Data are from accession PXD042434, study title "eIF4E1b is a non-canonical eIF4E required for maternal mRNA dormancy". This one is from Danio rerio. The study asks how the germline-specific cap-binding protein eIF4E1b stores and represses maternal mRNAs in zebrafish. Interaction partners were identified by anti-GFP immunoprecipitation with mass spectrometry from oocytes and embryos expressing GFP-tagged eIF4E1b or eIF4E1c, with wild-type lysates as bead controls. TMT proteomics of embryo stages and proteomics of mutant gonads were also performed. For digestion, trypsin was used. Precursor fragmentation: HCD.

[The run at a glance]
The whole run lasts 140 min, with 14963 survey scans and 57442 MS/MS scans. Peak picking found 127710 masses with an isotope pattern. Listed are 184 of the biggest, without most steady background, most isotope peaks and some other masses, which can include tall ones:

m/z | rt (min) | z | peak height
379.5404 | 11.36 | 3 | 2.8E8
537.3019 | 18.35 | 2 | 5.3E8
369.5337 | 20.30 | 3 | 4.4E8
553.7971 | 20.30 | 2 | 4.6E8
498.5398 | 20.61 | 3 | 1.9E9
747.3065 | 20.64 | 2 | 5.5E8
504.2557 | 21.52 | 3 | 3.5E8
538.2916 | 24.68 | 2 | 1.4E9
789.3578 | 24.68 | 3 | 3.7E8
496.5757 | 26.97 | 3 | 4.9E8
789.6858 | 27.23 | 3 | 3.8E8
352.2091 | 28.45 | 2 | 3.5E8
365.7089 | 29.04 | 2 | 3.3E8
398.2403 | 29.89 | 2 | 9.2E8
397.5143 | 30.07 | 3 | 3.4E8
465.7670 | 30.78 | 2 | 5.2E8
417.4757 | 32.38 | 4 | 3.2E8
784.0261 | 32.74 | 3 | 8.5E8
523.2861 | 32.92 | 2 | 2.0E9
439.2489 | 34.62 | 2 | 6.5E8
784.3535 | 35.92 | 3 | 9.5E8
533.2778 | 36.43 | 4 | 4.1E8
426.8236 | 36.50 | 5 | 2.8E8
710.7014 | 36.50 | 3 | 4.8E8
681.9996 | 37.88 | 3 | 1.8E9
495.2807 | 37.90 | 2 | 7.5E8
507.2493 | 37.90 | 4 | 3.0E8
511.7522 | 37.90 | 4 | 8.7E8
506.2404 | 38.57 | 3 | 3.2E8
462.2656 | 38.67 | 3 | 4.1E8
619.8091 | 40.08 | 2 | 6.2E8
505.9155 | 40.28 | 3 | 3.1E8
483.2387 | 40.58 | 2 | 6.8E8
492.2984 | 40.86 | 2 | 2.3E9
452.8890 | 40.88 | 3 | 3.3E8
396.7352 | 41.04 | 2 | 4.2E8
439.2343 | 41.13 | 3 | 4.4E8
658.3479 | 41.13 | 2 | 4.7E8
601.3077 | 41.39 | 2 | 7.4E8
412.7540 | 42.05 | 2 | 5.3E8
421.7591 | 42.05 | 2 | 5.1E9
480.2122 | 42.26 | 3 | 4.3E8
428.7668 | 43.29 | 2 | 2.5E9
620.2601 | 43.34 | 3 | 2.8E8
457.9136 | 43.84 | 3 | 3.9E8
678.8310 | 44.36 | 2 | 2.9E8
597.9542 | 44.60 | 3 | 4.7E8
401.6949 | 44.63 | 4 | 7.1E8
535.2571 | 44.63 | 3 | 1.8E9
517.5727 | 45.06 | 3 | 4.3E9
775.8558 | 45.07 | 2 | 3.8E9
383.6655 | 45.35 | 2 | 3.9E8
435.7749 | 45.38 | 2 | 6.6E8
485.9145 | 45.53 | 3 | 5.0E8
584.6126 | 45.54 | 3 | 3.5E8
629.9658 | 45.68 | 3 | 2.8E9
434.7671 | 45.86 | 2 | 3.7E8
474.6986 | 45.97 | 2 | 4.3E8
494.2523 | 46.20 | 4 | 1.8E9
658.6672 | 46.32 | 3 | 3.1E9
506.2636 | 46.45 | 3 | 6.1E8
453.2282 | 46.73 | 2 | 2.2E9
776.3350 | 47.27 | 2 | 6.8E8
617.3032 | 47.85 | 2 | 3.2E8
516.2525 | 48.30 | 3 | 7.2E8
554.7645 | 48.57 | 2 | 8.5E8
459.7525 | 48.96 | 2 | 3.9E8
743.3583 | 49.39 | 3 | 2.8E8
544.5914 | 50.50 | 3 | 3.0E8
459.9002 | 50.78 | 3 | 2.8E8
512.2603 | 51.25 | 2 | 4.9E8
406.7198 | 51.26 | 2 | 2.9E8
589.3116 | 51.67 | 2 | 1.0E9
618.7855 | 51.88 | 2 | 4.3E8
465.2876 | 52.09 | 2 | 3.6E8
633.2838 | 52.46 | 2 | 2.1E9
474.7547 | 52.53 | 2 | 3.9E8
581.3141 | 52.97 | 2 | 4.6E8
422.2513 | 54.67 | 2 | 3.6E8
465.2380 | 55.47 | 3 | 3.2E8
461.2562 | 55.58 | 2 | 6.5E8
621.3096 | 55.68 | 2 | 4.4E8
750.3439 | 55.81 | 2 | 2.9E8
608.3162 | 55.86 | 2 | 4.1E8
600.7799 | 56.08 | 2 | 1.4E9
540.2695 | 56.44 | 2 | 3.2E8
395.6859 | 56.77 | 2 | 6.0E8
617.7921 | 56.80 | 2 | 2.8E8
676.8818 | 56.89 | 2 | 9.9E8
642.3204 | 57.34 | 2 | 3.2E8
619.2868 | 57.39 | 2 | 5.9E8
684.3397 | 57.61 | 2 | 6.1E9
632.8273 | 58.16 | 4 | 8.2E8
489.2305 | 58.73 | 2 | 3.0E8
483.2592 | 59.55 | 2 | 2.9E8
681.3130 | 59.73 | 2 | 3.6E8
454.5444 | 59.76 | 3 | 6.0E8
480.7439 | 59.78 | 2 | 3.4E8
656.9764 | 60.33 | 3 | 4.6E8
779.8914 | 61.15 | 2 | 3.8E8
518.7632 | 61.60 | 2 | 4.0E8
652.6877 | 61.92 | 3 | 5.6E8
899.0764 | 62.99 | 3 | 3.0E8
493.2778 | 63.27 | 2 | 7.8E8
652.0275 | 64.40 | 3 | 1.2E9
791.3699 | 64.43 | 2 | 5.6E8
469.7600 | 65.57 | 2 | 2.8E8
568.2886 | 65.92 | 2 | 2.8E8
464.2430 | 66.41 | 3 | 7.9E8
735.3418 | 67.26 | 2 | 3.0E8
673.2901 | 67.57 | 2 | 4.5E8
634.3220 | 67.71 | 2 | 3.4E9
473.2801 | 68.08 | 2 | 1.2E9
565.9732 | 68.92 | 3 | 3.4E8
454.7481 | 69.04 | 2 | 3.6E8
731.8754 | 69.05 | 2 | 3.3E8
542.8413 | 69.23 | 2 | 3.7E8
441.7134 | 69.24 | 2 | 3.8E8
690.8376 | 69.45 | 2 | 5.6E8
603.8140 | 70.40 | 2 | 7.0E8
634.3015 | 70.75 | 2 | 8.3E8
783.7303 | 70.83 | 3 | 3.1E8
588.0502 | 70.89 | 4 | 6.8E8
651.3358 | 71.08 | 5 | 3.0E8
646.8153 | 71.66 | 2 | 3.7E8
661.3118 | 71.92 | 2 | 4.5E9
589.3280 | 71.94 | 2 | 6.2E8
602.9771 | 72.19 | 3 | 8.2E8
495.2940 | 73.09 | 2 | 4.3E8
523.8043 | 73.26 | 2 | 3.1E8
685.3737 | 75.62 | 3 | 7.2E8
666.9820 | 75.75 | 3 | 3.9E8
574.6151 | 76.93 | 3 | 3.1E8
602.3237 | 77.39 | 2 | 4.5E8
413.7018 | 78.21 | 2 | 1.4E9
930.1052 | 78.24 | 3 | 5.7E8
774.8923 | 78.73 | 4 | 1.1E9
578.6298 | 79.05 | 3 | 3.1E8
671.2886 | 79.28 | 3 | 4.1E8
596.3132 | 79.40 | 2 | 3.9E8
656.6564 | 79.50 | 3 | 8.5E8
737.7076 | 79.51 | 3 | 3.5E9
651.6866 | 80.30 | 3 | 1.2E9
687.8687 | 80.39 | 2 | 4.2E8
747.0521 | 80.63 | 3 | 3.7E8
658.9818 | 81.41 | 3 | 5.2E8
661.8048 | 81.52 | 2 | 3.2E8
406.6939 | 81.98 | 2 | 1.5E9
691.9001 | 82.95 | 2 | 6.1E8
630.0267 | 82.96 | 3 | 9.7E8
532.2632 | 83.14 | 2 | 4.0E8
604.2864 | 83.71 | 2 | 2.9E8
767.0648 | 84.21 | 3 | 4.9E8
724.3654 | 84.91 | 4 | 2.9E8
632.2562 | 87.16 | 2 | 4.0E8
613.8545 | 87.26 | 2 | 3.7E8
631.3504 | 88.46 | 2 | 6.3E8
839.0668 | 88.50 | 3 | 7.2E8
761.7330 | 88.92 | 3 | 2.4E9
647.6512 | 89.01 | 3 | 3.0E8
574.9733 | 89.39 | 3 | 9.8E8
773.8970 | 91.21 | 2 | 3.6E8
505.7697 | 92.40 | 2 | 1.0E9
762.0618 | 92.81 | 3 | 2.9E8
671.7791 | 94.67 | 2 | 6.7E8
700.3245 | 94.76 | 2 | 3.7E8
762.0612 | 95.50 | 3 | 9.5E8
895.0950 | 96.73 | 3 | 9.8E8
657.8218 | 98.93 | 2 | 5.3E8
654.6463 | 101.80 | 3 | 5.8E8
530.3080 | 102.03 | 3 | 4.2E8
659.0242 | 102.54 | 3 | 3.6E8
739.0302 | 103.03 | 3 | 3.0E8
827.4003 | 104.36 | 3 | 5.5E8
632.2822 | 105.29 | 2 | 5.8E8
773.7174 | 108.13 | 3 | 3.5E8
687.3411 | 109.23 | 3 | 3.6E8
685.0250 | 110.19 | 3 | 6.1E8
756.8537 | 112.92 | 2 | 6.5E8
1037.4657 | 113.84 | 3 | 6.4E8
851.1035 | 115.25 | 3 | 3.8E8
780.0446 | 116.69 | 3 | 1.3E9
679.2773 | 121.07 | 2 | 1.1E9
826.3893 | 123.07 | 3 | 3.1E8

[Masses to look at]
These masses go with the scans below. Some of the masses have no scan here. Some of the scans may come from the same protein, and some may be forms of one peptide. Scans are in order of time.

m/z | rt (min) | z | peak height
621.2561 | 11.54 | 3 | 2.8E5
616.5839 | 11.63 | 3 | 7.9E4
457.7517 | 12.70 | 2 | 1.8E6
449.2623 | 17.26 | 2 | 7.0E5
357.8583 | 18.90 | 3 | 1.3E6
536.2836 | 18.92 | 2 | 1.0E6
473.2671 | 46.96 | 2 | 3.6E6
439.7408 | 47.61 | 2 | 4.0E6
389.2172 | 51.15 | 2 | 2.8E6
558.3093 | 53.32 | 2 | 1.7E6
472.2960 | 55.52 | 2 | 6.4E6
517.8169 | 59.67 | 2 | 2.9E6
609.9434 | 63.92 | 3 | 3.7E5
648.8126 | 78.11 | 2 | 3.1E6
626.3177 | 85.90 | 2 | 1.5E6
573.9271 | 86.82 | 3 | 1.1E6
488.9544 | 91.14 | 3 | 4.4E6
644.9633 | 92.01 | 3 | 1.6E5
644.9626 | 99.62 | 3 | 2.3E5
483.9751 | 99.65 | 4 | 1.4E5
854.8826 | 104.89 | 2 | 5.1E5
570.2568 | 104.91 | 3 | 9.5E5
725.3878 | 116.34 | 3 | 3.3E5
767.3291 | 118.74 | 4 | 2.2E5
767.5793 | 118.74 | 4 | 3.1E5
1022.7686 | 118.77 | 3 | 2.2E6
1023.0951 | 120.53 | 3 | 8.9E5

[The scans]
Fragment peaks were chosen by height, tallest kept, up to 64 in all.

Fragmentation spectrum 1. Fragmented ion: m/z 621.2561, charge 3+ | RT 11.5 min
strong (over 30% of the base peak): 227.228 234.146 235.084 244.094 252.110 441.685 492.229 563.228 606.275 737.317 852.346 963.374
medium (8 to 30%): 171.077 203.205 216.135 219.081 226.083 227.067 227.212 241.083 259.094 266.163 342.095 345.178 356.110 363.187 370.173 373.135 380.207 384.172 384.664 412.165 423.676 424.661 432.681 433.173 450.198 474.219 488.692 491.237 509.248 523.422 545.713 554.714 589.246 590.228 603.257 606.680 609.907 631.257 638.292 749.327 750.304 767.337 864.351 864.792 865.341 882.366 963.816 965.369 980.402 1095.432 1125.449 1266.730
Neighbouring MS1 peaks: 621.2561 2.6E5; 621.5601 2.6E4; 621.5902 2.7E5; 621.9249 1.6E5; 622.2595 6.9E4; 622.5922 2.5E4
Fragment matches: no assignments
Call: no peptide assigned

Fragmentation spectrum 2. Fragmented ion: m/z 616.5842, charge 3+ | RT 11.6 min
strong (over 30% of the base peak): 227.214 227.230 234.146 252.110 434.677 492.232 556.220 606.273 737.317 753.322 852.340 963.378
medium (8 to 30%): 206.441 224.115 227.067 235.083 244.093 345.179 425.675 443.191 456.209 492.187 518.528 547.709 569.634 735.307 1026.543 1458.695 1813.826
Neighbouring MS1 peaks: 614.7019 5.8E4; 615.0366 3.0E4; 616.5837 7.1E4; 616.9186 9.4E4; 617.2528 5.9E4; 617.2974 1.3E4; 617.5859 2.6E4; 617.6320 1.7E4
Fragment matches:
mz,ion
234.15,y2 +SK
492.23,y4 +EE
606.27,y5 +N
737.32,y6 +M
852.34,y7 +D
252.11,b2 +NH
753.32,b6
434.68,b7^2 +D
556.22,b9^2 +QD
345.18,y3-H2O
963.38,y8-NH3
235.08,b2-NH3
735.31,b6-H2O
425.68,b7-H2O^2
547.71,b9-NH3^2
224.12,a2
244.09,internal DQ
Call: NHKDEEDQDMNEESK
Confidence in the match: 99%
Runners-up: none in contention

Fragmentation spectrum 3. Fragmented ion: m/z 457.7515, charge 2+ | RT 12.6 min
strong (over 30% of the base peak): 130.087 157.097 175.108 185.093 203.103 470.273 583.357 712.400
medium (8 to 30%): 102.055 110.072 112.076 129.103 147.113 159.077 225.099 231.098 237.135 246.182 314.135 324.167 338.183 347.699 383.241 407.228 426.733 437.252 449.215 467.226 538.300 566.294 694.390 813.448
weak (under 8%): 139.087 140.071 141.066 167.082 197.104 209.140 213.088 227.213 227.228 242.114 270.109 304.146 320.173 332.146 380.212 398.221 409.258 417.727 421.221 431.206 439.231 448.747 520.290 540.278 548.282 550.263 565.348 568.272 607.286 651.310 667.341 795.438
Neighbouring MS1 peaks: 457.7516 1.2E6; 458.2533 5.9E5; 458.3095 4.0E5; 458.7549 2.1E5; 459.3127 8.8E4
Fragment matches:
mz,ion
147.11,y1 +K
246.18,y2 +V
383.24,y3 +H
470.27,y4 +S
583.36,y5 +L
712.40,y6 +E
813.45,y7 +T
407.23,y7^2
203.10,b2 +TT
332.15,b3 +E
129.10,y1-H2O
130.09,y1-NH3
565.35,y5-H2O
694.39,y6-H2O
347.70,y6-H2O^2
795.44,y7-H2O
398.22,y7-H2O^2
185.09,b2-H2O
314.14,b3-H2O
651.31,b6-H2O
175.11,a2
448.75,p-H2O^2
197.10,internal SH-CO
209.14,internal HV-CO
213.09,internal TE-H2O
225.10,internal SH
231.10,internal TE
237.14,internal HV
320.17,internal LSH-H2O
324.17,internal SHV
338.18,internal LSH
437.25,internal LSHV
467.23,internal ELSH
102.06,imm. E
110.07,imm. H
Call: TTELSHVK
Confidence in the match: 99%
Runners-up: none in contention

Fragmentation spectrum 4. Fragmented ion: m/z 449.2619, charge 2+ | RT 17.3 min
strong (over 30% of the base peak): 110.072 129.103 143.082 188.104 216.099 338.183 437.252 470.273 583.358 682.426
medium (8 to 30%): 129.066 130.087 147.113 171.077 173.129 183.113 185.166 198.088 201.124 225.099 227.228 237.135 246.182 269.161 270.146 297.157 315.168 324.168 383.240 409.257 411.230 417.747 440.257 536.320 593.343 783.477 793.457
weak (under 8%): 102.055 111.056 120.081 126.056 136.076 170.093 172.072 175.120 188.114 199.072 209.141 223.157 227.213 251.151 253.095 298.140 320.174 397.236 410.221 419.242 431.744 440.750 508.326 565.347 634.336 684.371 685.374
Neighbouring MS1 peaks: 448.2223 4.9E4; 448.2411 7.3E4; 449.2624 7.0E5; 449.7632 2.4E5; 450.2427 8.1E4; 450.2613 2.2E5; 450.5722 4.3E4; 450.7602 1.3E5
Fragment matches:
mz,ion
147.11,y1 +K
246.18,y2 +V
383.24,y3 +H
470.27,y4 +S
583.36,y5 +L
682.43,y6 +V
783.48,y7 +T
216.10,b2 +NT
315.17,b3 +V
129.10,y1-H2O
130.09,y1-NH3
565.35,y5-H2O
198.09,b2-H2O
199.07,b2-NH3
297.16,b3-H2O
298.14,b3-NH3
634.34,b6-H2O
188.10,a2
440.26,p-H2O^2
440.75,p-NH3^2
173.13,internal TV-CO
183.11,internal TV-H2O
201.12,internal TV
209.14,internal HV-CO
225.10,internal SH
237.14,internal HV
320.17,internal LSH-H2O
324.17,internal SHV
338.18,internal LSH
437.25,internal VLSH
110.07,imm. H
Call: NTVLSHVK
Confidence in the match: 99%
Runners-up: none in contention

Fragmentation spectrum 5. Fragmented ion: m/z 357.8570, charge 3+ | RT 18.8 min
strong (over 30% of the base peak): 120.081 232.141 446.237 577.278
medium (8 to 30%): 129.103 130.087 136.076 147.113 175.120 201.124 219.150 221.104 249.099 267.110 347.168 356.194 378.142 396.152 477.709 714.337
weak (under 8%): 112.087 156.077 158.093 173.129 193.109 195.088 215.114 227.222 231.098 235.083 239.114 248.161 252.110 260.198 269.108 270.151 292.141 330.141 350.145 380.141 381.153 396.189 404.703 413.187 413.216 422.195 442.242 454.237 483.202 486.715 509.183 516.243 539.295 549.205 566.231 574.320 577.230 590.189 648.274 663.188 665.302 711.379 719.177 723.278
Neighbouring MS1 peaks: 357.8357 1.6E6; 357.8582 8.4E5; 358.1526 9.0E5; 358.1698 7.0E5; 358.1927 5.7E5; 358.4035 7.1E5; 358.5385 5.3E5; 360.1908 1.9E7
Fragment matches:
mz,ion
147.11,y1 +K
260.20,y2 +L
574.32,y5 +ENA
711.38,y6 +H
356.19,y6^2
413.22,y7^2 +N
129.10,y1-H2O
130.09,y1-NH3
404.70,y7-NH3^2
454.24,y8-NH3^2
219.15,a2
381.15,internal NHE
120.08,imm. F
Call: FVNHENALK
Confidence in the match: 95%
Runners-up: none in contention
Likely also present: VEEHMVDGR [z=3] - y1 175.12, y2 232.14, y3 347.17, y4 446.24, y5 577.28, y6 714.34

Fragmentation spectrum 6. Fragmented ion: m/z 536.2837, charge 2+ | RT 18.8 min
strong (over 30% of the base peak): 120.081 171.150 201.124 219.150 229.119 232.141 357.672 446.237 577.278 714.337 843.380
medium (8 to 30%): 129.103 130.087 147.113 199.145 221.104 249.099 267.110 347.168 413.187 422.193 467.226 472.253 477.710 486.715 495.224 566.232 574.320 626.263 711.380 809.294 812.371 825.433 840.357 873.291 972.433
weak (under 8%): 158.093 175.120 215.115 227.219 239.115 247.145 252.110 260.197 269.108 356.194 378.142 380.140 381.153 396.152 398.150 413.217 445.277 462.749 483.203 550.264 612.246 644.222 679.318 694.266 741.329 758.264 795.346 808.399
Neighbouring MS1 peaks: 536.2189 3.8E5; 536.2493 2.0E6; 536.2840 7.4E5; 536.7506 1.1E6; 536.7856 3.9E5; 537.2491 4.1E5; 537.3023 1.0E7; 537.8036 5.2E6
Same neutral mass as scan 5, in a different charge state and at about the same time. The peaks in common include scan 5's y1, y2, y5, y6, y6^2 and y7^2.
Fragment matches:
mz,ion
147.11,y1 +K
260.20,y2 +L
445.28,y4 +NA
574.32,y5 +E
711.38,y6 +H
356.19,y6^2
413.22,y7^2 +N
462.75,y8^2 +V
247.15,b2 +FV
741.33,b6
812.37,b7 +A
129.10,y1-H2O
130.09,y1-NH3
808.40,y7-NH3
795.35,b7-NH3
219.15,a2
120.08,imm. F
Call: FVNHENALK
Confidence in the match: 99%
Runners-up: none in contention
Likely also present: VEEHMVDGR [z=2] - y1 175.12, b2 229.12, y2 232.14, y3 347.17, y4 446.24, b4 495.22, y5 577.28, b5 626.26, y6 714.34, b7 840.36, y7 843.38

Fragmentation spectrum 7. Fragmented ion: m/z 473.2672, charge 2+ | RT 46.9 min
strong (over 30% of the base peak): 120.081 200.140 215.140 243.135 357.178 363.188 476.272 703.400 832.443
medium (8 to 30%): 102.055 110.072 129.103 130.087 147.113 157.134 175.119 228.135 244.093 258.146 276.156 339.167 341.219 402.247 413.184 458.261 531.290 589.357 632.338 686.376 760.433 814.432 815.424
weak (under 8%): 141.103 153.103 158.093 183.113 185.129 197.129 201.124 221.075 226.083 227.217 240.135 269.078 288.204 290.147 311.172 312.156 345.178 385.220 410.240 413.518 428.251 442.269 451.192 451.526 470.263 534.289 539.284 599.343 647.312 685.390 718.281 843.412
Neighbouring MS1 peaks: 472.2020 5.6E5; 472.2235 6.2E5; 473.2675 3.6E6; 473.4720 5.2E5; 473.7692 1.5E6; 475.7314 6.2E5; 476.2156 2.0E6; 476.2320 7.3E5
Fragment matches:
mz,ion
147.11,y1 +K
276.16,y2 +E
363.19,y3 +S
476.27,y4 +L
589.36,y5 +I
703.40,y6 +N
832.44,y7 +E
243.14,b2 +IE
357.18,b3 +N
470.26,b4 +I
129.10,y1-H2O
130.09,y1-NH3
258.15,y2-H2O
345.18,y3-H2O
458.26,y4-H2O
685.39,y6-H2O
686.38,y6-NH3
814.43,y7-H2O
815.42,y7-NH3
339.17,b3-H2O
215.14,a2
442.27,a4
183.11,internal LS-H2O
200.14,internal NI-CO
201.12,internal LS
226.08,internal EN-H2O
228.14,internal NI
244.09,internal EN
341.22,internal NIL
428.25,internal NILS
102.06,imm. E
Call: IENILSEK
Confidence in the match: 99%
Runners-up: none in contention

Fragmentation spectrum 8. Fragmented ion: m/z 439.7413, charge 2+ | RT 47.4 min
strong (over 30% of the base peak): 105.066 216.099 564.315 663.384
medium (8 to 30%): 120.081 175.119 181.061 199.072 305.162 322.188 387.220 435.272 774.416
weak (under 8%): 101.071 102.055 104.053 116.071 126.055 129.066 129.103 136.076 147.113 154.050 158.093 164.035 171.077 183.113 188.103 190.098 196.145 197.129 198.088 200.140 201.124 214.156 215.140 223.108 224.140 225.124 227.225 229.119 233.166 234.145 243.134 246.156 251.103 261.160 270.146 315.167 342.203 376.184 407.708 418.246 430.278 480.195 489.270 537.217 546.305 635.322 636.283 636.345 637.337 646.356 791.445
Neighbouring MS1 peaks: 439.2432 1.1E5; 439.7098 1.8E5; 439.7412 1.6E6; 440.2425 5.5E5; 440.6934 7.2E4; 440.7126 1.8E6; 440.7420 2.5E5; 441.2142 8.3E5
Fragment matches:
mz,ion
175.12,y1 +R
322.19,y2 +F
435.27,y3 +I
564.32,y4 +E
663.38,y5 +V
791.45,y6 +Q
216.10,b2 +SQ
315.17,b3 +V
158.09,y1-NH3
305.16,y2-NH3
418.25,y3-NH3
546.31,y4-H2O
646.36,y5-NH3
774.42,y6-NH3
387.22,y6-H2O^2
198.09,b2-H2O
199.07,b2-NH3
188.10,a2
201.12,internal VE-CO
215.14,internal EI-CO
225.12,internal EI-H2O
229.12,internal VE
233.17,internal IF-CO
243.13,internal EI
261.16,internal IF
342.20,internal VEI
489.27,internal VEIF
101.07,imm. Q
102.06,imm. E
120.08,imm. F
Call: SQVEIFR
Confidence in the match: 99%
Runners-up: none in contention

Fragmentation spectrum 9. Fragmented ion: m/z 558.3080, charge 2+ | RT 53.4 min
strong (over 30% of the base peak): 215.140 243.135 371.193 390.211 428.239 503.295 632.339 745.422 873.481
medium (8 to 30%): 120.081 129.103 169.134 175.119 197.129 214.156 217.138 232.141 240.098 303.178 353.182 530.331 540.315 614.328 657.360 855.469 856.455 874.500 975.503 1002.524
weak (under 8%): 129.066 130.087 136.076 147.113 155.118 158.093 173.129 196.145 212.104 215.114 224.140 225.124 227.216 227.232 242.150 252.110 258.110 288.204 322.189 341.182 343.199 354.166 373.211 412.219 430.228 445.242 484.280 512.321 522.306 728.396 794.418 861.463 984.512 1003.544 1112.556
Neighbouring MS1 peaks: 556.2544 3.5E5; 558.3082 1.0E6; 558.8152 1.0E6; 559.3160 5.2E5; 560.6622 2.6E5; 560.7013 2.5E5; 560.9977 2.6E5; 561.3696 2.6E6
Fragment matches:
mz,ion
175.12,y1 +R
232.14,y2 +G
303.18,y3 +A
390.21,y4 +S
503.30,y5 +L
632.34,y6 +E
745.42,y7 +I
373.21,y7^2
873.48,y8 +Q
1002.52,y9 +E
243.14,b2 +LE
371.19,b3 +Q
484.28,b4 +I
158.09,y1-NH3
215.11,y2-NH3
614.33,y6-H2O
728.40,y7-NH3
855.47,y8-H2O
856.46,y8-NH3
428.24,y8-H2O^2
984.51,y9-H2O
225.12,b2-H2O
353.18,b3-H2O
354.17,b3-NH3
215.14,a2
343.20,a3
129.07,internal AG
214.16,internal QI-CO
240.10,internal EQ-H2O
242.15,internal QI
258.11,internal EQ
Call: LEQIELSAGR
Confidence in the match: 99%
Runners-up: none in contention

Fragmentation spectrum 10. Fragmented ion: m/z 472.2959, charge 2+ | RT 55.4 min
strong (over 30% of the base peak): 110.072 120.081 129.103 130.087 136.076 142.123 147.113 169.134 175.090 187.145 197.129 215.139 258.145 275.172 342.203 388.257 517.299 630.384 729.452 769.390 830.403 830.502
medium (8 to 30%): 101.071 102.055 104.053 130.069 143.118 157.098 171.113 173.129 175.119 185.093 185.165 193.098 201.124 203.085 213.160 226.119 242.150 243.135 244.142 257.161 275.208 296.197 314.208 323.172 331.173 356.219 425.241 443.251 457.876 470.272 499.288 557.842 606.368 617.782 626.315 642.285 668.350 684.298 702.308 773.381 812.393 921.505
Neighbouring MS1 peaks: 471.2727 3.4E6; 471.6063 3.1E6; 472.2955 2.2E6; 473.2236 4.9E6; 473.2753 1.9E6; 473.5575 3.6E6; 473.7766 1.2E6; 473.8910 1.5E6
Fragment matches:
mz,ion
147.11,y1 +K
275.17,y2 +Q
388.26,y3 +I
517.30,y4 +E
630.38,y5 +L
729.45,y6 +V
830.50,y7 +T
215.14,b2 +IT
314.21,b3 +V
129.10,y1-H2O
130.09,y1-NH3
257.16,y2-H2O
258.15,y2-NH3
499.29,y4-H2O
197.13,b2-H2O
296.20,b3-H2O
187.15,a2
173.13,internal TV-CO
185.17,internal VL-CO
201.12,internal TV
213.16,internal VL
242.15,internal IQ
243.14,internal LE
342.20,internal VLE
356.22,internal LEI
443.25,internal TVLE
101.07,imm. Q
102.06,imm. E
Call: ITVLEIQK
Confidence in the match: 99%
Runners-up: none in contention

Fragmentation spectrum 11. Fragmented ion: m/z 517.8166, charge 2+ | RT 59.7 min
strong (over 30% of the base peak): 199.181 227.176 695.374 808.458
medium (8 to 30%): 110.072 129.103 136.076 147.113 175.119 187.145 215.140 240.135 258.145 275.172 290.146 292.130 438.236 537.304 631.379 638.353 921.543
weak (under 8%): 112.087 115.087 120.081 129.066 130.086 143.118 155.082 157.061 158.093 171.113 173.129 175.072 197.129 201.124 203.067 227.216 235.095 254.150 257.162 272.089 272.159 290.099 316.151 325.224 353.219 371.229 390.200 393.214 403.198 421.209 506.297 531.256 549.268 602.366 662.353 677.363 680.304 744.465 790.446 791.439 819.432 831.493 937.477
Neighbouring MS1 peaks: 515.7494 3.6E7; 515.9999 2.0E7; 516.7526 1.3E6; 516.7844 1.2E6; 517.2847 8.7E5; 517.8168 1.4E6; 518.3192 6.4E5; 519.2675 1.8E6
Fragment matches:
mz,ion
147.11,y1 +K
275.17,y2 +Q
438.24,y3 +Y
537.30,y4 +V
638.35,y5 +T
695.37,y6 +G
808.46,y7 +I
921.54,y8 +L
227.18,b2 +LL
129.10,y1-H2O
130.09,y1-NH3
257.16,y2-H2O
258.15,y2-NH3
421.21,y3-NH3
677.36,y6-H2O
790.45,y7-H2O
199.18,a2
143.12,internal IG-CO
171.11,internal IG
173.13,internal TV-CO
201.12,internal TV
254.15,internal IGT-H2O
272.16,internal IGT
292.13,internal YQ
371.23,internal IGTV
136.08,imm. Y
Call: LLIGTVYQK
Confidence in the match: 99%
Runners-up: none in contention

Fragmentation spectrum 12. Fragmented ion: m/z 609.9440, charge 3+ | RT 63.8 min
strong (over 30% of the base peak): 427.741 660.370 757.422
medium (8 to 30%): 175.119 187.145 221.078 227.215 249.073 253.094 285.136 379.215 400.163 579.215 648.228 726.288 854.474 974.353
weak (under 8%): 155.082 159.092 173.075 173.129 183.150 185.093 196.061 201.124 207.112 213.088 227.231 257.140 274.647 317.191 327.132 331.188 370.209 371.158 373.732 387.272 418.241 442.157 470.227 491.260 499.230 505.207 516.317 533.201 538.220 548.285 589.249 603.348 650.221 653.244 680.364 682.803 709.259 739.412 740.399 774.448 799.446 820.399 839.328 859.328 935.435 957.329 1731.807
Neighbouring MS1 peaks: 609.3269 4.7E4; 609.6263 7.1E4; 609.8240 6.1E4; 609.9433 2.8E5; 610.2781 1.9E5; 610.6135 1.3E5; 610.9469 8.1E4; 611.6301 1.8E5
Fragment matches:
mz,ion
175.12,y1 +R
387.27,y3 +VI
516.32,y4 +E
603.35,y5 +S
660.37,y6 +G
757.42,y7 +P
379.22,y7^2
854.47,y8 +P
427.74,y8^2
249.07,b2 +C[+45.9877]V
533.20,b4 +FH
648.23,b5 +D
859.33,b7 +PN
974.35,b8 +D
739.41,y7-H2O
740.40,y7-NH3
370.21,y7-H2O^2
957.33,b8-NH3
221.08,a2
505.21,a4
155.08,internal PG
185.09,internal DP-CO
213.09,internal DP
253.09,internal HD
257.14,internal FH-CO
285.14,internal FH
327.13,internal DPN
371.16,internal PGSE
400.16,internal FHD
442.16,internal DPND
470.23,internal PGSEV
499.23,internal VFHD
Call: C[+45.9877]VFHDPNDPPGSEVIR
Confidence in the match: 90%
Runners-up: none in contention

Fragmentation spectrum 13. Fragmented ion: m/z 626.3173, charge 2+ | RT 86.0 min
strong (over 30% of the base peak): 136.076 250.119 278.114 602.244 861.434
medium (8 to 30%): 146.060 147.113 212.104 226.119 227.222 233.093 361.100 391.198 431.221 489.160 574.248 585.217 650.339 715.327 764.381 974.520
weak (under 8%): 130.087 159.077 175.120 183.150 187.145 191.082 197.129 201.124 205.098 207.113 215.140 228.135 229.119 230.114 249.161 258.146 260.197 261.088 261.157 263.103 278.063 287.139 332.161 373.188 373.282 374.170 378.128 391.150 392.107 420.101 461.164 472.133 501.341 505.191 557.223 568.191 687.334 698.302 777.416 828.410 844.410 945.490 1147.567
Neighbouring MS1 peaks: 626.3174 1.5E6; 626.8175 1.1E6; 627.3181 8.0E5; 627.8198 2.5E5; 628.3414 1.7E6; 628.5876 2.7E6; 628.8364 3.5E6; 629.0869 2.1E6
Fragment matches:
mz,ion
147.11,y1 +K
260.20,y2 +I
373.28,y3 +L
501.34,y4 +Q
650.34,y5 +C[+45.9877]
764.38,y6 +N
861.43,y7 +P
431.22,y7^2
974.52,y8 +L
278.11,b2 +NY
391.20,b3 +L
130.09,y1-NH3
844.41,y7-NH3
261.09,b2-NH3
373.19,b3-H2O
374.17,b3-NH3
250.12,a2
212.10,internal PN
278.06,internal C[+45.9877]Q
361.10,internal PNC[+45.9877]
391.15,internal C[+45.9877]QL
392.11,internal NC[+45.9877]Q
489.16,internal PNC[+45.9877]Q
505.19,internal NC[+45.9877]QL
602.24,internal PNC[+45.9877]QL
715.33,internal PNC[+45.9877]QLI
136.08,imm. Y
Call: NYLPNC[+45.9877]QLIK
Confidence in the match: 90%
Runners-up: none in contention

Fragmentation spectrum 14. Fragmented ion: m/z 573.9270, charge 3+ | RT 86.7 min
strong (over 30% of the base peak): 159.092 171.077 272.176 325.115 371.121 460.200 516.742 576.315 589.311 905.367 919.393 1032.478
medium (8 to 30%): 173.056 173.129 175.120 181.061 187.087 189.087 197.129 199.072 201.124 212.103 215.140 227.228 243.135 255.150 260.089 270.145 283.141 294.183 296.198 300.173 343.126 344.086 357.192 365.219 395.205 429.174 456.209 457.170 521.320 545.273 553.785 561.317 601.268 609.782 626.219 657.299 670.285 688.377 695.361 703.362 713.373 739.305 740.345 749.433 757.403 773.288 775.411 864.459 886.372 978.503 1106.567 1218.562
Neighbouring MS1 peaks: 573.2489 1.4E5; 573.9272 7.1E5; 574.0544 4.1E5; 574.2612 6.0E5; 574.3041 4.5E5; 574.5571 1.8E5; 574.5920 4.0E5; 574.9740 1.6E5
Fragment matches:
mz,ion
294.18,y2 +FK
365.22,y3 +A
576.32,y5 +PN
713.37,y6 +H
357.19,y6^2
919.39,y8 +GC[+45.9877]
460.20,y8^2
1032.48,y9 +L
516.74,y9^2
1218.56,y10 +W
609.78,y10^2
601.27,y10-NH3^2
199.07,b2-H2O
371.12,b4-H2O
670.29,b6-H2O
189.09,a2
173.06,internal GD
212.10,internal PN
260.09,internal SGD
272.18,internal LW-CO
283.14,internal PNA
300.17,internal LW
344.09,internal GC[+45.9877]H
457.17,internal LGC[+45.9877]H
159.09,imm. W
Call: ESGDLWLGC[+45.9877]HPNAFK
Confidence in the match: 90%
Runners-up: none in contention

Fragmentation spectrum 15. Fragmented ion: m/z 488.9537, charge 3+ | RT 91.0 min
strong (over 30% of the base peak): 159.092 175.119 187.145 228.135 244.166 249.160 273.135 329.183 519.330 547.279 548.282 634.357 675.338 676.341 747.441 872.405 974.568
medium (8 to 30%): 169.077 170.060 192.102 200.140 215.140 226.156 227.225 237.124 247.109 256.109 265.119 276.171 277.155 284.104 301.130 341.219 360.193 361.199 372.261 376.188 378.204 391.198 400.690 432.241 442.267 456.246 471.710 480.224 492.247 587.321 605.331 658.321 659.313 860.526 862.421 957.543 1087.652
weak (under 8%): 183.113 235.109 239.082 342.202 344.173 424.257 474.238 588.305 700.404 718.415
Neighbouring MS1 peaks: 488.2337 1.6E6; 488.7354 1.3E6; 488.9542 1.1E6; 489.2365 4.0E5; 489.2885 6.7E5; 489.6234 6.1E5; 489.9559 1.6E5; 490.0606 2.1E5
Fragment matches:
mz,ion
244.17,y2 +PK
372.26,y3 +K
519.33,y4 +F
634.36,y5 +D
747.44,y6 +L
860.53,y7 +L
974.57,y8 +N
1087.65,y9 +L
277.16,b2 +IY
378.20,b3 +T
605.33,b5 +LN
718.42,b6 +L
226.16,y2-H2O
957.54,y8-NH3
360.19,b3-H2O
587.32,b5-H2O
588.31,b5-NH3
700.40,b6-H2O
249.16,a2
329.18,internal TLN
341.22,internal LNL
342.20,internal LLD
376.19,internal LDF
391.20,internal DFK
442.27,internal TLNL
456.25,internal NLLD
492.25,internal YTLN
Call: IYTLNLLDFKPK
Confidence in the match: 99%
Runners-up: none in contention

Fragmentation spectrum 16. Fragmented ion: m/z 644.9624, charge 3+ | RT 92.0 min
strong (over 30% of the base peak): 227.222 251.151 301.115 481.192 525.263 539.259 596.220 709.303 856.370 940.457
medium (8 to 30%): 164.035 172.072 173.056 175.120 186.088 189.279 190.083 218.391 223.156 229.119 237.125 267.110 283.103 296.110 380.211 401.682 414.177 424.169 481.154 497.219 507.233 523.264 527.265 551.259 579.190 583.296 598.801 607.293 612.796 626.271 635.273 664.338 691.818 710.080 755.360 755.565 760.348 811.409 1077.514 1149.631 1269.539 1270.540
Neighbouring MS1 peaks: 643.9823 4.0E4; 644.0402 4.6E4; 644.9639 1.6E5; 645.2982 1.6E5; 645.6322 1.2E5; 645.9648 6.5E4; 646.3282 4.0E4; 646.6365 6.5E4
Fragment matches:
mz,ion
296.11,y2 +C[+45.9877]K
424.17,y3 +Q
481.19,y4 +G
596.22,y5 +N[+0.9840]
709.30,y6 +L
856.37,y7 +F
497.22,y8^2 +H
1269.54,y10 +FE
635.27,y10^2
691.82,y11^2 +L
760.35,y12^2 +H
173.06,b2 +DG
301.12,b3 +Q
551.26,b5 +LH
664.34,b6 +L
811.41,b7 +F
940.46,b8 +E
1077.51,b9 +H
539.26,b9^2
612.80,b10^2 +F
755.36,b13^2 +LN[+0.9840]G
579.19,y5-NH3
626.27,y10-H2O^2
283.10,b3-H2O
523.26,a5
186.09,internal GQ
223.16,internal LH-CO
229.12,internal LN[+0.9840]
251.15,internal LH
267.11,internal EH
414.18,internal FEH
527.27,internal HLFE
1270.54,y10 13C
Call: DGQLHLFEHFLN[+0.9840]GQC[+45.9877]K
Confidence in the match: 90%
Runners-up: none in contention

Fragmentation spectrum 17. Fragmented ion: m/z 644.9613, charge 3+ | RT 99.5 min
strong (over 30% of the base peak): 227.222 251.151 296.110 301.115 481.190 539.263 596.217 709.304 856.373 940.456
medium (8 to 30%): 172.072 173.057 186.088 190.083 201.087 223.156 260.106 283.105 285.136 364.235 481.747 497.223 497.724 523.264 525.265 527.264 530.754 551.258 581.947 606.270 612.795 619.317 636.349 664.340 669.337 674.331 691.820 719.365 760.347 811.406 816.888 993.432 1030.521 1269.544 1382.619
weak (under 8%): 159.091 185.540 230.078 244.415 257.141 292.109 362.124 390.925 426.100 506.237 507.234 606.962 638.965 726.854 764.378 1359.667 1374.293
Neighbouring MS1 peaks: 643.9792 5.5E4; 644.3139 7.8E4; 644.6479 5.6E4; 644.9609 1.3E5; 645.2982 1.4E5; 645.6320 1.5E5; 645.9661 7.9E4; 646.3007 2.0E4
The same precursor as scan 16, but 8 min later. Shared peaks include scan 16's y4, y5, y6, y7, y8^2, y10, y11^2 and y12^2.
Fragment matches:
mz,ion
296.11,y2 +C[+45.9877]K
481.19,y4 +GQ
596.22,y5 +N[+0.9840]
709.30,y6 +L
856.37,y7 +F
993.43,y8 +H
497.22,y8^2
1269.54,y10 +FE
1382.62,y11 +L
691.82,y11^2
760.35,y12^2 +H
816.89,y13^2 +L
173.06,b2 +DG
301.12,b3 +Q
551.26,b5 +LH
664.34,b6 +L
811.41,b7 +F
940.46,b8 +E
539.26,b9^2 +H
612.80,b10^2 +F
669.34,b11^2 +L
726.85,b12^2 +N[+0.9840]
283.11,b3-H2O
530.75,b9-NH3^2
523.26,a5
636.35,a6
638.97,p-H2O^3
186.09,internal GQ
223.16,internal LH-CO
251.15,internal LH
257.14,internal HF-CO
285.14,internal HF
364.24,internal LHL
527.26,internal HLFE
497.72,y8^2 13C
Call: DGQLHLFEHFLN[+0.9840]GQC[+45.9877]K
Confidence in the match: 90%
Runners-up: none in contention

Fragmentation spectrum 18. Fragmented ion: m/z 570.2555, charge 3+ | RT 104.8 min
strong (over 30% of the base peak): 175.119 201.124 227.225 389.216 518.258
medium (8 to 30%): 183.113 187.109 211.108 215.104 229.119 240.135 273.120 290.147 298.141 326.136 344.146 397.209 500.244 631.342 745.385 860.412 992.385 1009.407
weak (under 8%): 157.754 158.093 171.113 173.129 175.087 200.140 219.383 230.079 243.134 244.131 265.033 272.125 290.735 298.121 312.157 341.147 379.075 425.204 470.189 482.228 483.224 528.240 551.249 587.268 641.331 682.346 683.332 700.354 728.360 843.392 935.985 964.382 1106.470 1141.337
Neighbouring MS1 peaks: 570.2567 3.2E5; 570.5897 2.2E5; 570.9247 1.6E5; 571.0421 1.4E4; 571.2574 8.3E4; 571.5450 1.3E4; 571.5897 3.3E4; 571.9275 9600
Fragment matches:
mz,ion
175.12,y1 +R
290.15,y2 +D
389.22,y3 +V
518.26,y4 +E
631.34,y5 +I
745.39,y6 +N
860.41,y7 +D
1009.41,y8 +C[+45.9877]
229.12,b2 +EV
344.15,b3 +D
587.27,b6 +VGS
700.35,b7 +L
964.38,b9 +C[+45.9877]D
158.09,y1-NH3
273.12,y2-NH3
500.24,y4-H2O
728.36,y6-NH3
843.39,y7-NH3
992.39,y8-NH3
211.11,b2-H2O
326.14,b3-H2O
425.20,b4-H2O
482.23,b5-H2O
682.35,b7-H2O
201.12,a2
187.11,internal VD-CO
215.10,internal VD
230.08,internal DN
243.13,internal IE
244.13,internal VGS
265.03,internal C[+45.9877]D
272.13,internal DVG
379.08,internal C[+45.9877]DN
Call: EVDVGSLC[+45.9877]DNIEVDR
Confidence in the match: 90%
Runners-up: none in contention

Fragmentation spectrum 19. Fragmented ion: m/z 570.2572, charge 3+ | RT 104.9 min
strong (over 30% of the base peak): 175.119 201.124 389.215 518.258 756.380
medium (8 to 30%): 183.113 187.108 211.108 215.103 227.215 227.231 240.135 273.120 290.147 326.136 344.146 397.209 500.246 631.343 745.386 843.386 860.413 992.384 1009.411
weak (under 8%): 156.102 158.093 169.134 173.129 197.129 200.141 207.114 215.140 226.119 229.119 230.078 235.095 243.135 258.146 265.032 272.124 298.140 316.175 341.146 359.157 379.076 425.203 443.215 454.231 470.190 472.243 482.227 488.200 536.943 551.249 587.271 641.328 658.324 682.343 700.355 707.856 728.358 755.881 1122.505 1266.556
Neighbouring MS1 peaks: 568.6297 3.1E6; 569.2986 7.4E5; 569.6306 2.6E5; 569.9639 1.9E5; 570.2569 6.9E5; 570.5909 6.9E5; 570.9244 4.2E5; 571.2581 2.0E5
Same precursor as scan 18 and at about the same time. Shared peaks include that scan's y1, y2, y3, y4, y5, y6, y7 and y8.
Fragment matches:
mz,ion
175.12,y1 +R
290.15,y2 +D
389.22,y3 +V
518.26,y4 +E
631.34,y5 +I
316.18,y5^2
745.39,y6 +N
860.41,y7 +D
1009.41,y8 +C[+45.9877]
1122.51,y9 +L
1266.56,y11 +GS
229.12,b2 +EV
344.15,b3 +D
443.22,b4 +V
587.27,b6 +GS
700.36,b7 +L
158.09,y1-NH3
273.12,y2-NH3
500.25,y4-H2O
728.36,y6-NH3
843.39,y7-NH3
992.38,y8-NH3
211.11,b2-H2O
326.14,b3-H2O
425.20,b4-H2O
482.23,b5-H2O
682.34,b7-H2O
201.12,a2
187.11,internal VD-CO
215.10,internal VD
215.14,internal IE-CO
230.08,internal DN
240.14,internal GSL-H2O
243.14,internal IE
258.15,internal GSL
265.03,internal C[+45.9877]D
272.12,internal DVG
359.16,internal DVGS
379.08,internal C[+45.9877]DN
Call: EVDVGSLC[+45.9877]DNIEVDR
Confidence in the match: 90%
Runners-up: none in contention

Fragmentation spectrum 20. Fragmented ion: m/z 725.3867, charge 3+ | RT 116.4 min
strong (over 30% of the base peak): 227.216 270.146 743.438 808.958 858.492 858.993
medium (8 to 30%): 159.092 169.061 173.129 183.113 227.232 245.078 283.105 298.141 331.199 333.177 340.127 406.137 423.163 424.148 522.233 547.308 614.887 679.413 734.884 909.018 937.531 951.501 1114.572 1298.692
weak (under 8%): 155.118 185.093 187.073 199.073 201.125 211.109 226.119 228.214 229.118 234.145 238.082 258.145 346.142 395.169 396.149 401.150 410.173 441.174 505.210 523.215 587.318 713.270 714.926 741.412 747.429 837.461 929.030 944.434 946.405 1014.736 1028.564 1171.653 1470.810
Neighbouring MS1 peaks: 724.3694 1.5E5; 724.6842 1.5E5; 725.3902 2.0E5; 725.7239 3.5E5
Fragment matches:
mz,ion
333.18,y3 +GEK
547.31,y5 +TL
747.43,y7 +LS
614.89,y11^2
679.41,y12^2 +E
714.93,y13^2 +A
743.44,y14^2 +G
808.96,y15^2 +M
858.49,y16^2 +V
909.02,y17^2 +T
937.53,y18^2 +G
187.07,b2 +EG
946.41,b10
258.15,y2-H2O
169.06,b2-H2O
283.11,b3-H2O
340.13,b4-H2O
441.17,b5-H2O
173.13,internal TV-CO
183.11,internal TV-H2O
201.13,internal TV
858.99,y16^2 13C
Call: EGNGTVMGAELRIVLSTLGEK
Confidence in the match: 99%
Runners-up: none in contention

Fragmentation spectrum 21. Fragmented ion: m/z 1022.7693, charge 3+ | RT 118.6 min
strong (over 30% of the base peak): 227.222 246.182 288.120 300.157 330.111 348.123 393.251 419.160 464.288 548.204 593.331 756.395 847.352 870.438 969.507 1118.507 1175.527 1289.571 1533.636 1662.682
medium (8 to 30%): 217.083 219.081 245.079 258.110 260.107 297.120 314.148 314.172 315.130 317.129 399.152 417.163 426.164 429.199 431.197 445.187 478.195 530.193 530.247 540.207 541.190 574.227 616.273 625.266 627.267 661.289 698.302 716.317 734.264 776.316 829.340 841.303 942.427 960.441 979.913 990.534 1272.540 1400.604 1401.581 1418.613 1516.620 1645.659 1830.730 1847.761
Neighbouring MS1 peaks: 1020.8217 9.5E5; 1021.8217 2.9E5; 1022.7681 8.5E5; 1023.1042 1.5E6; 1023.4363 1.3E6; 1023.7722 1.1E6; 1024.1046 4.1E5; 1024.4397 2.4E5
Fragment matches:
mz,ion
246.18,y2 +VK
393.25,y3 +F
464.29,y4 +A
593.33,y5 +E
756.40,y6 +Y
870.44,y7 +N
969.51,y8 +V
1118.51,y9 +C[+45.9877]
1175.53,y10 +G
1289.57,y11 +N
1418.61,y12 +E
1662.68,y14 +ED
1847.76,y16 +GQ
219.08,b2 +MS
348.12,b3 +E
419.16,b4 +A
548.20,b5 +E
661.29,b6 +I
776.32,b7 +D
847.35,b8 +A
960.44,b9 +L
1272.54,y11-NH3
1400.60,y12-H2O
1401.58,y12-NH3
1645.66,y14-NH3
1830.73,y16-NH3
330.11,b3-H2O
530.19,b5-H2O
829.34,b8-H2O
942.43,b9-H2O
217.08,internal SE
245.08,internal ED
258.11,internal QE
260.11,internal MQ
288.12,internal SEA
297.12,internal GQE-H2O
300.16,internal IDA
314.15,internal QGQ
314.17,internal AEI
315.13,internal GQE
317.13,internal MQG
417.16,internal SEAE
429.20,internal AEID
431.20,internal DALM
445.19,internal MQGQ
478.20,internal NYEA
Call: MSEAEIDALMQGQEDENGC[+45.9877]VNYEAFVK
Confidence in the match: 90%
Runners-up: none in contention

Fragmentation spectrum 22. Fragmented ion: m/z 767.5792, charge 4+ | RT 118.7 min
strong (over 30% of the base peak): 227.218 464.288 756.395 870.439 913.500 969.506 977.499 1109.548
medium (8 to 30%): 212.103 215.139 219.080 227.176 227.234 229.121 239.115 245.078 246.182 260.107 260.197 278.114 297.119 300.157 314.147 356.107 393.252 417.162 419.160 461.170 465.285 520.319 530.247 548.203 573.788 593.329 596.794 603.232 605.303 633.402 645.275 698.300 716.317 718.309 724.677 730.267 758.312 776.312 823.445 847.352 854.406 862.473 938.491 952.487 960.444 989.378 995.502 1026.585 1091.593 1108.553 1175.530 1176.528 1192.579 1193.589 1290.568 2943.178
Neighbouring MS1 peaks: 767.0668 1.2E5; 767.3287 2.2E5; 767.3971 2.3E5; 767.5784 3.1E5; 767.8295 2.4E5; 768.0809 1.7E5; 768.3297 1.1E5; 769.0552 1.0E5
Fragment matches:
mz,ion
246.18,y2 +VK
393.25,y3 +F
464.29,y4 +A
593.33,y5 +E
756.40,y6 +Y
870.44,y7 +N
969.51,y8 +V
1175.53,y10 +GC[+45.9877]
219.08,b2 +MS
419.16,b4 +EA
548.20,b5 +E
776.31,b7 +ID
847.35,b8 +A
960.44,b9 +L
952.49,y8-NH3
758.31,b7-H2O
300.16,internal IDA
314.15,internal QGQ
417.16,internal SEAE
1176.53,y10 13C
Call: MSEAEIDALMQGQEDENGC[+45.9877]VNYEAFVK at M+1
Confidence in the match: 85%
Runners-up: MSEAEIDALMQGQEDEN[+0.9840]GC[+45.9877]VNYEAFVK - 5%

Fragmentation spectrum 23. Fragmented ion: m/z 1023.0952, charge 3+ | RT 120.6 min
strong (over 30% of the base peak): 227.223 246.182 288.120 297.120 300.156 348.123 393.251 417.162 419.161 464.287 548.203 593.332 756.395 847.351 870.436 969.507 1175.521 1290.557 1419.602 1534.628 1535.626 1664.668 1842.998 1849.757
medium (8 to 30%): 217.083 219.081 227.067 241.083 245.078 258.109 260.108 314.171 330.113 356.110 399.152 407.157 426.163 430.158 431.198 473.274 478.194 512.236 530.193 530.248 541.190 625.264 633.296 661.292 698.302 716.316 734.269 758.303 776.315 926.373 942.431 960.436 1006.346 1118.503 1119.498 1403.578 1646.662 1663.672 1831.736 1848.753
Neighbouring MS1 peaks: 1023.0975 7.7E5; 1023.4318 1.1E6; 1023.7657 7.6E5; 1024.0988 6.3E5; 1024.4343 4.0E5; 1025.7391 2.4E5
Against scan 21, the neutral mass is about 0.98 Da heavier. Shared peaks include scan 21's y3, y4, y5, y6, y7, y8, y9 and y10. Shifted by that mass: scan 21's y11 to 1290.56, y12 to 1419.60, y14 to 1663.67, y16 to 1848.75.
Fragment matches:
mz,ion
246.18,y2 +VK
393.25,y3 +F
464.29,y4 +A
593.33,y5 +E
756.40,y6 +Y
870.44,y7 +N
969.51,y8 +V
1118.50,y9 +C[+45.9877]
1175.52,y10 +G
1290.56,y11 +N[+0.9840]
1419.60,y12 +E
1534.63,y13 +D
1663.67,y14 +E
1848.75,y16 +GQ
219.08,b2 +MS
348.12,b3 +E
419.16,b4 +A
548.20,b5 +E
661.29,b6 +I
776.32,b7 +D
847.35,b8 +A
960.44,b9 +L
1831.74,y16-NH3
330.11,b3-H2O
530.19,b5-H2O
758.30,b7-H2O
942.43,b9-H2O
633.30,a6
217.08,internal SE
227.07,internal ED-H2O
245.08,internal ED
258.11,internal QE
260.11,internal MQ
288.12,internal SEA
300.16,internal IDA
314.17,internal AEI
407.16,internal NYE
417.16,internal SEAE
430.16,internal GQED
431.20,internal DALM
478.19,internal NYEA
1119.50,y9 13C
1535.63,y13 13C
1849.76,y16 13C
Call: MSEAEIDALMQGQEDEN[+0.9840]GC[+45.9877]VNYEAFVK
Confidence in the match: 90%
Runners-up: none in contention

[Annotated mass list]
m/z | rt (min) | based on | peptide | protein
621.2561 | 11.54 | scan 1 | unknown | -
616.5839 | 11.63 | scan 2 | NHKDEEDQDMNEESK | wdr43
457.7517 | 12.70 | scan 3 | TTELSHVK | pon3.1
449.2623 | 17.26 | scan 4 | NTVLSHVK | a variant or close relative of pon3.1
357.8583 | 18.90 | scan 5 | FVNHENALK | a variant or close relative of pon3.1
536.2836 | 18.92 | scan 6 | FVNHENALK | a variant or close relative of pon3.1
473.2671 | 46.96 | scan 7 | IENILSEK | pon3.1
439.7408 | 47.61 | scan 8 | SQVEIFR | pon3.1
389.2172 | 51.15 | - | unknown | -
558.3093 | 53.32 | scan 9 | LEQIELSAGR | wdr43
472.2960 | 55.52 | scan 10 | ITVLEIQK | pon3.1
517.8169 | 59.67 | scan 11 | LLIGTVYQK | pon3.1
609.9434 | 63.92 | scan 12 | C[+45.9877]VFHDPNDPPGSEVIR | a variant or close relative of pon3.1
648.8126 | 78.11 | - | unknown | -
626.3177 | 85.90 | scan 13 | NYLPNC[+45.9877]QLIK | pon3.1
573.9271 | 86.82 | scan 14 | ESGDLWLGC[+45.9877]HPNAFK | pon3.1
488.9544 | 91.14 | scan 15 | IYTLNLLDFKPK | pon3.1
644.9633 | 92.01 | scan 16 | DGQLHLFEHFLN[+0.9840]GQC[+45.9877]K | wdr43
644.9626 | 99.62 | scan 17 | DGQLHLFEHFLN[+0.9840]GQC[+45.9877]K | wdr43
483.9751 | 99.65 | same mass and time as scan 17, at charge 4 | DGQLHLFEHFLN[+0.9840]GQC[+45.9877]K | wdr43
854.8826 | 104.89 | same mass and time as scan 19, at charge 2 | EVDVGSLC[+45.9877]DNIEVDR | pon3.1
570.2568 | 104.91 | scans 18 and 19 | EVDVGSLC[+45.9877]DNIEVDR | pon3.1
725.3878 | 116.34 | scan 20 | EGNGTVMGAELRIVLSTLGEK | myl1
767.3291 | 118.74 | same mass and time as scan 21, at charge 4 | MSEAEIDALMQGQEDENGC[+45.9877]VNYEAFVK | myl1
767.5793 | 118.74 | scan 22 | MSEAEIDALMQGQEDENGC[+45.9877]VNYEAFVK at M+1 | myl1
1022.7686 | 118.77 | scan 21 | MSEAEIDALMQGQEDENGC[+45.9877]VNYEAFVK | myl1
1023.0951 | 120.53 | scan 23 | MSEAEIDALMQGQEDEN[+0.9840]GC[+45.9877]VNYEAFVK | myl1

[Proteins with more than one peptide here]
- Scans 2, 9, 16 and 17: 3 peptides of KIAA0007-like protein (wdr43, Q8JHG6). These scans cover residues 277-292, 421-430 and 620-634 of its 650 residues.
- Scans 3, 4, 5, 6, 7, 8, 10, 11, 12, 13, 14, 15, 18 and 19: 12 peptides of Paraoxonase (pon3.1, E7FFZ8) or of its close relatives.
- Scans 20, 21, 22 and 23: 2 peptides of Myosin, light chain 1, alkali; skeletal, fast (myl1, Q6P0G6). These scans cover residues 138-185 of its 190 residues.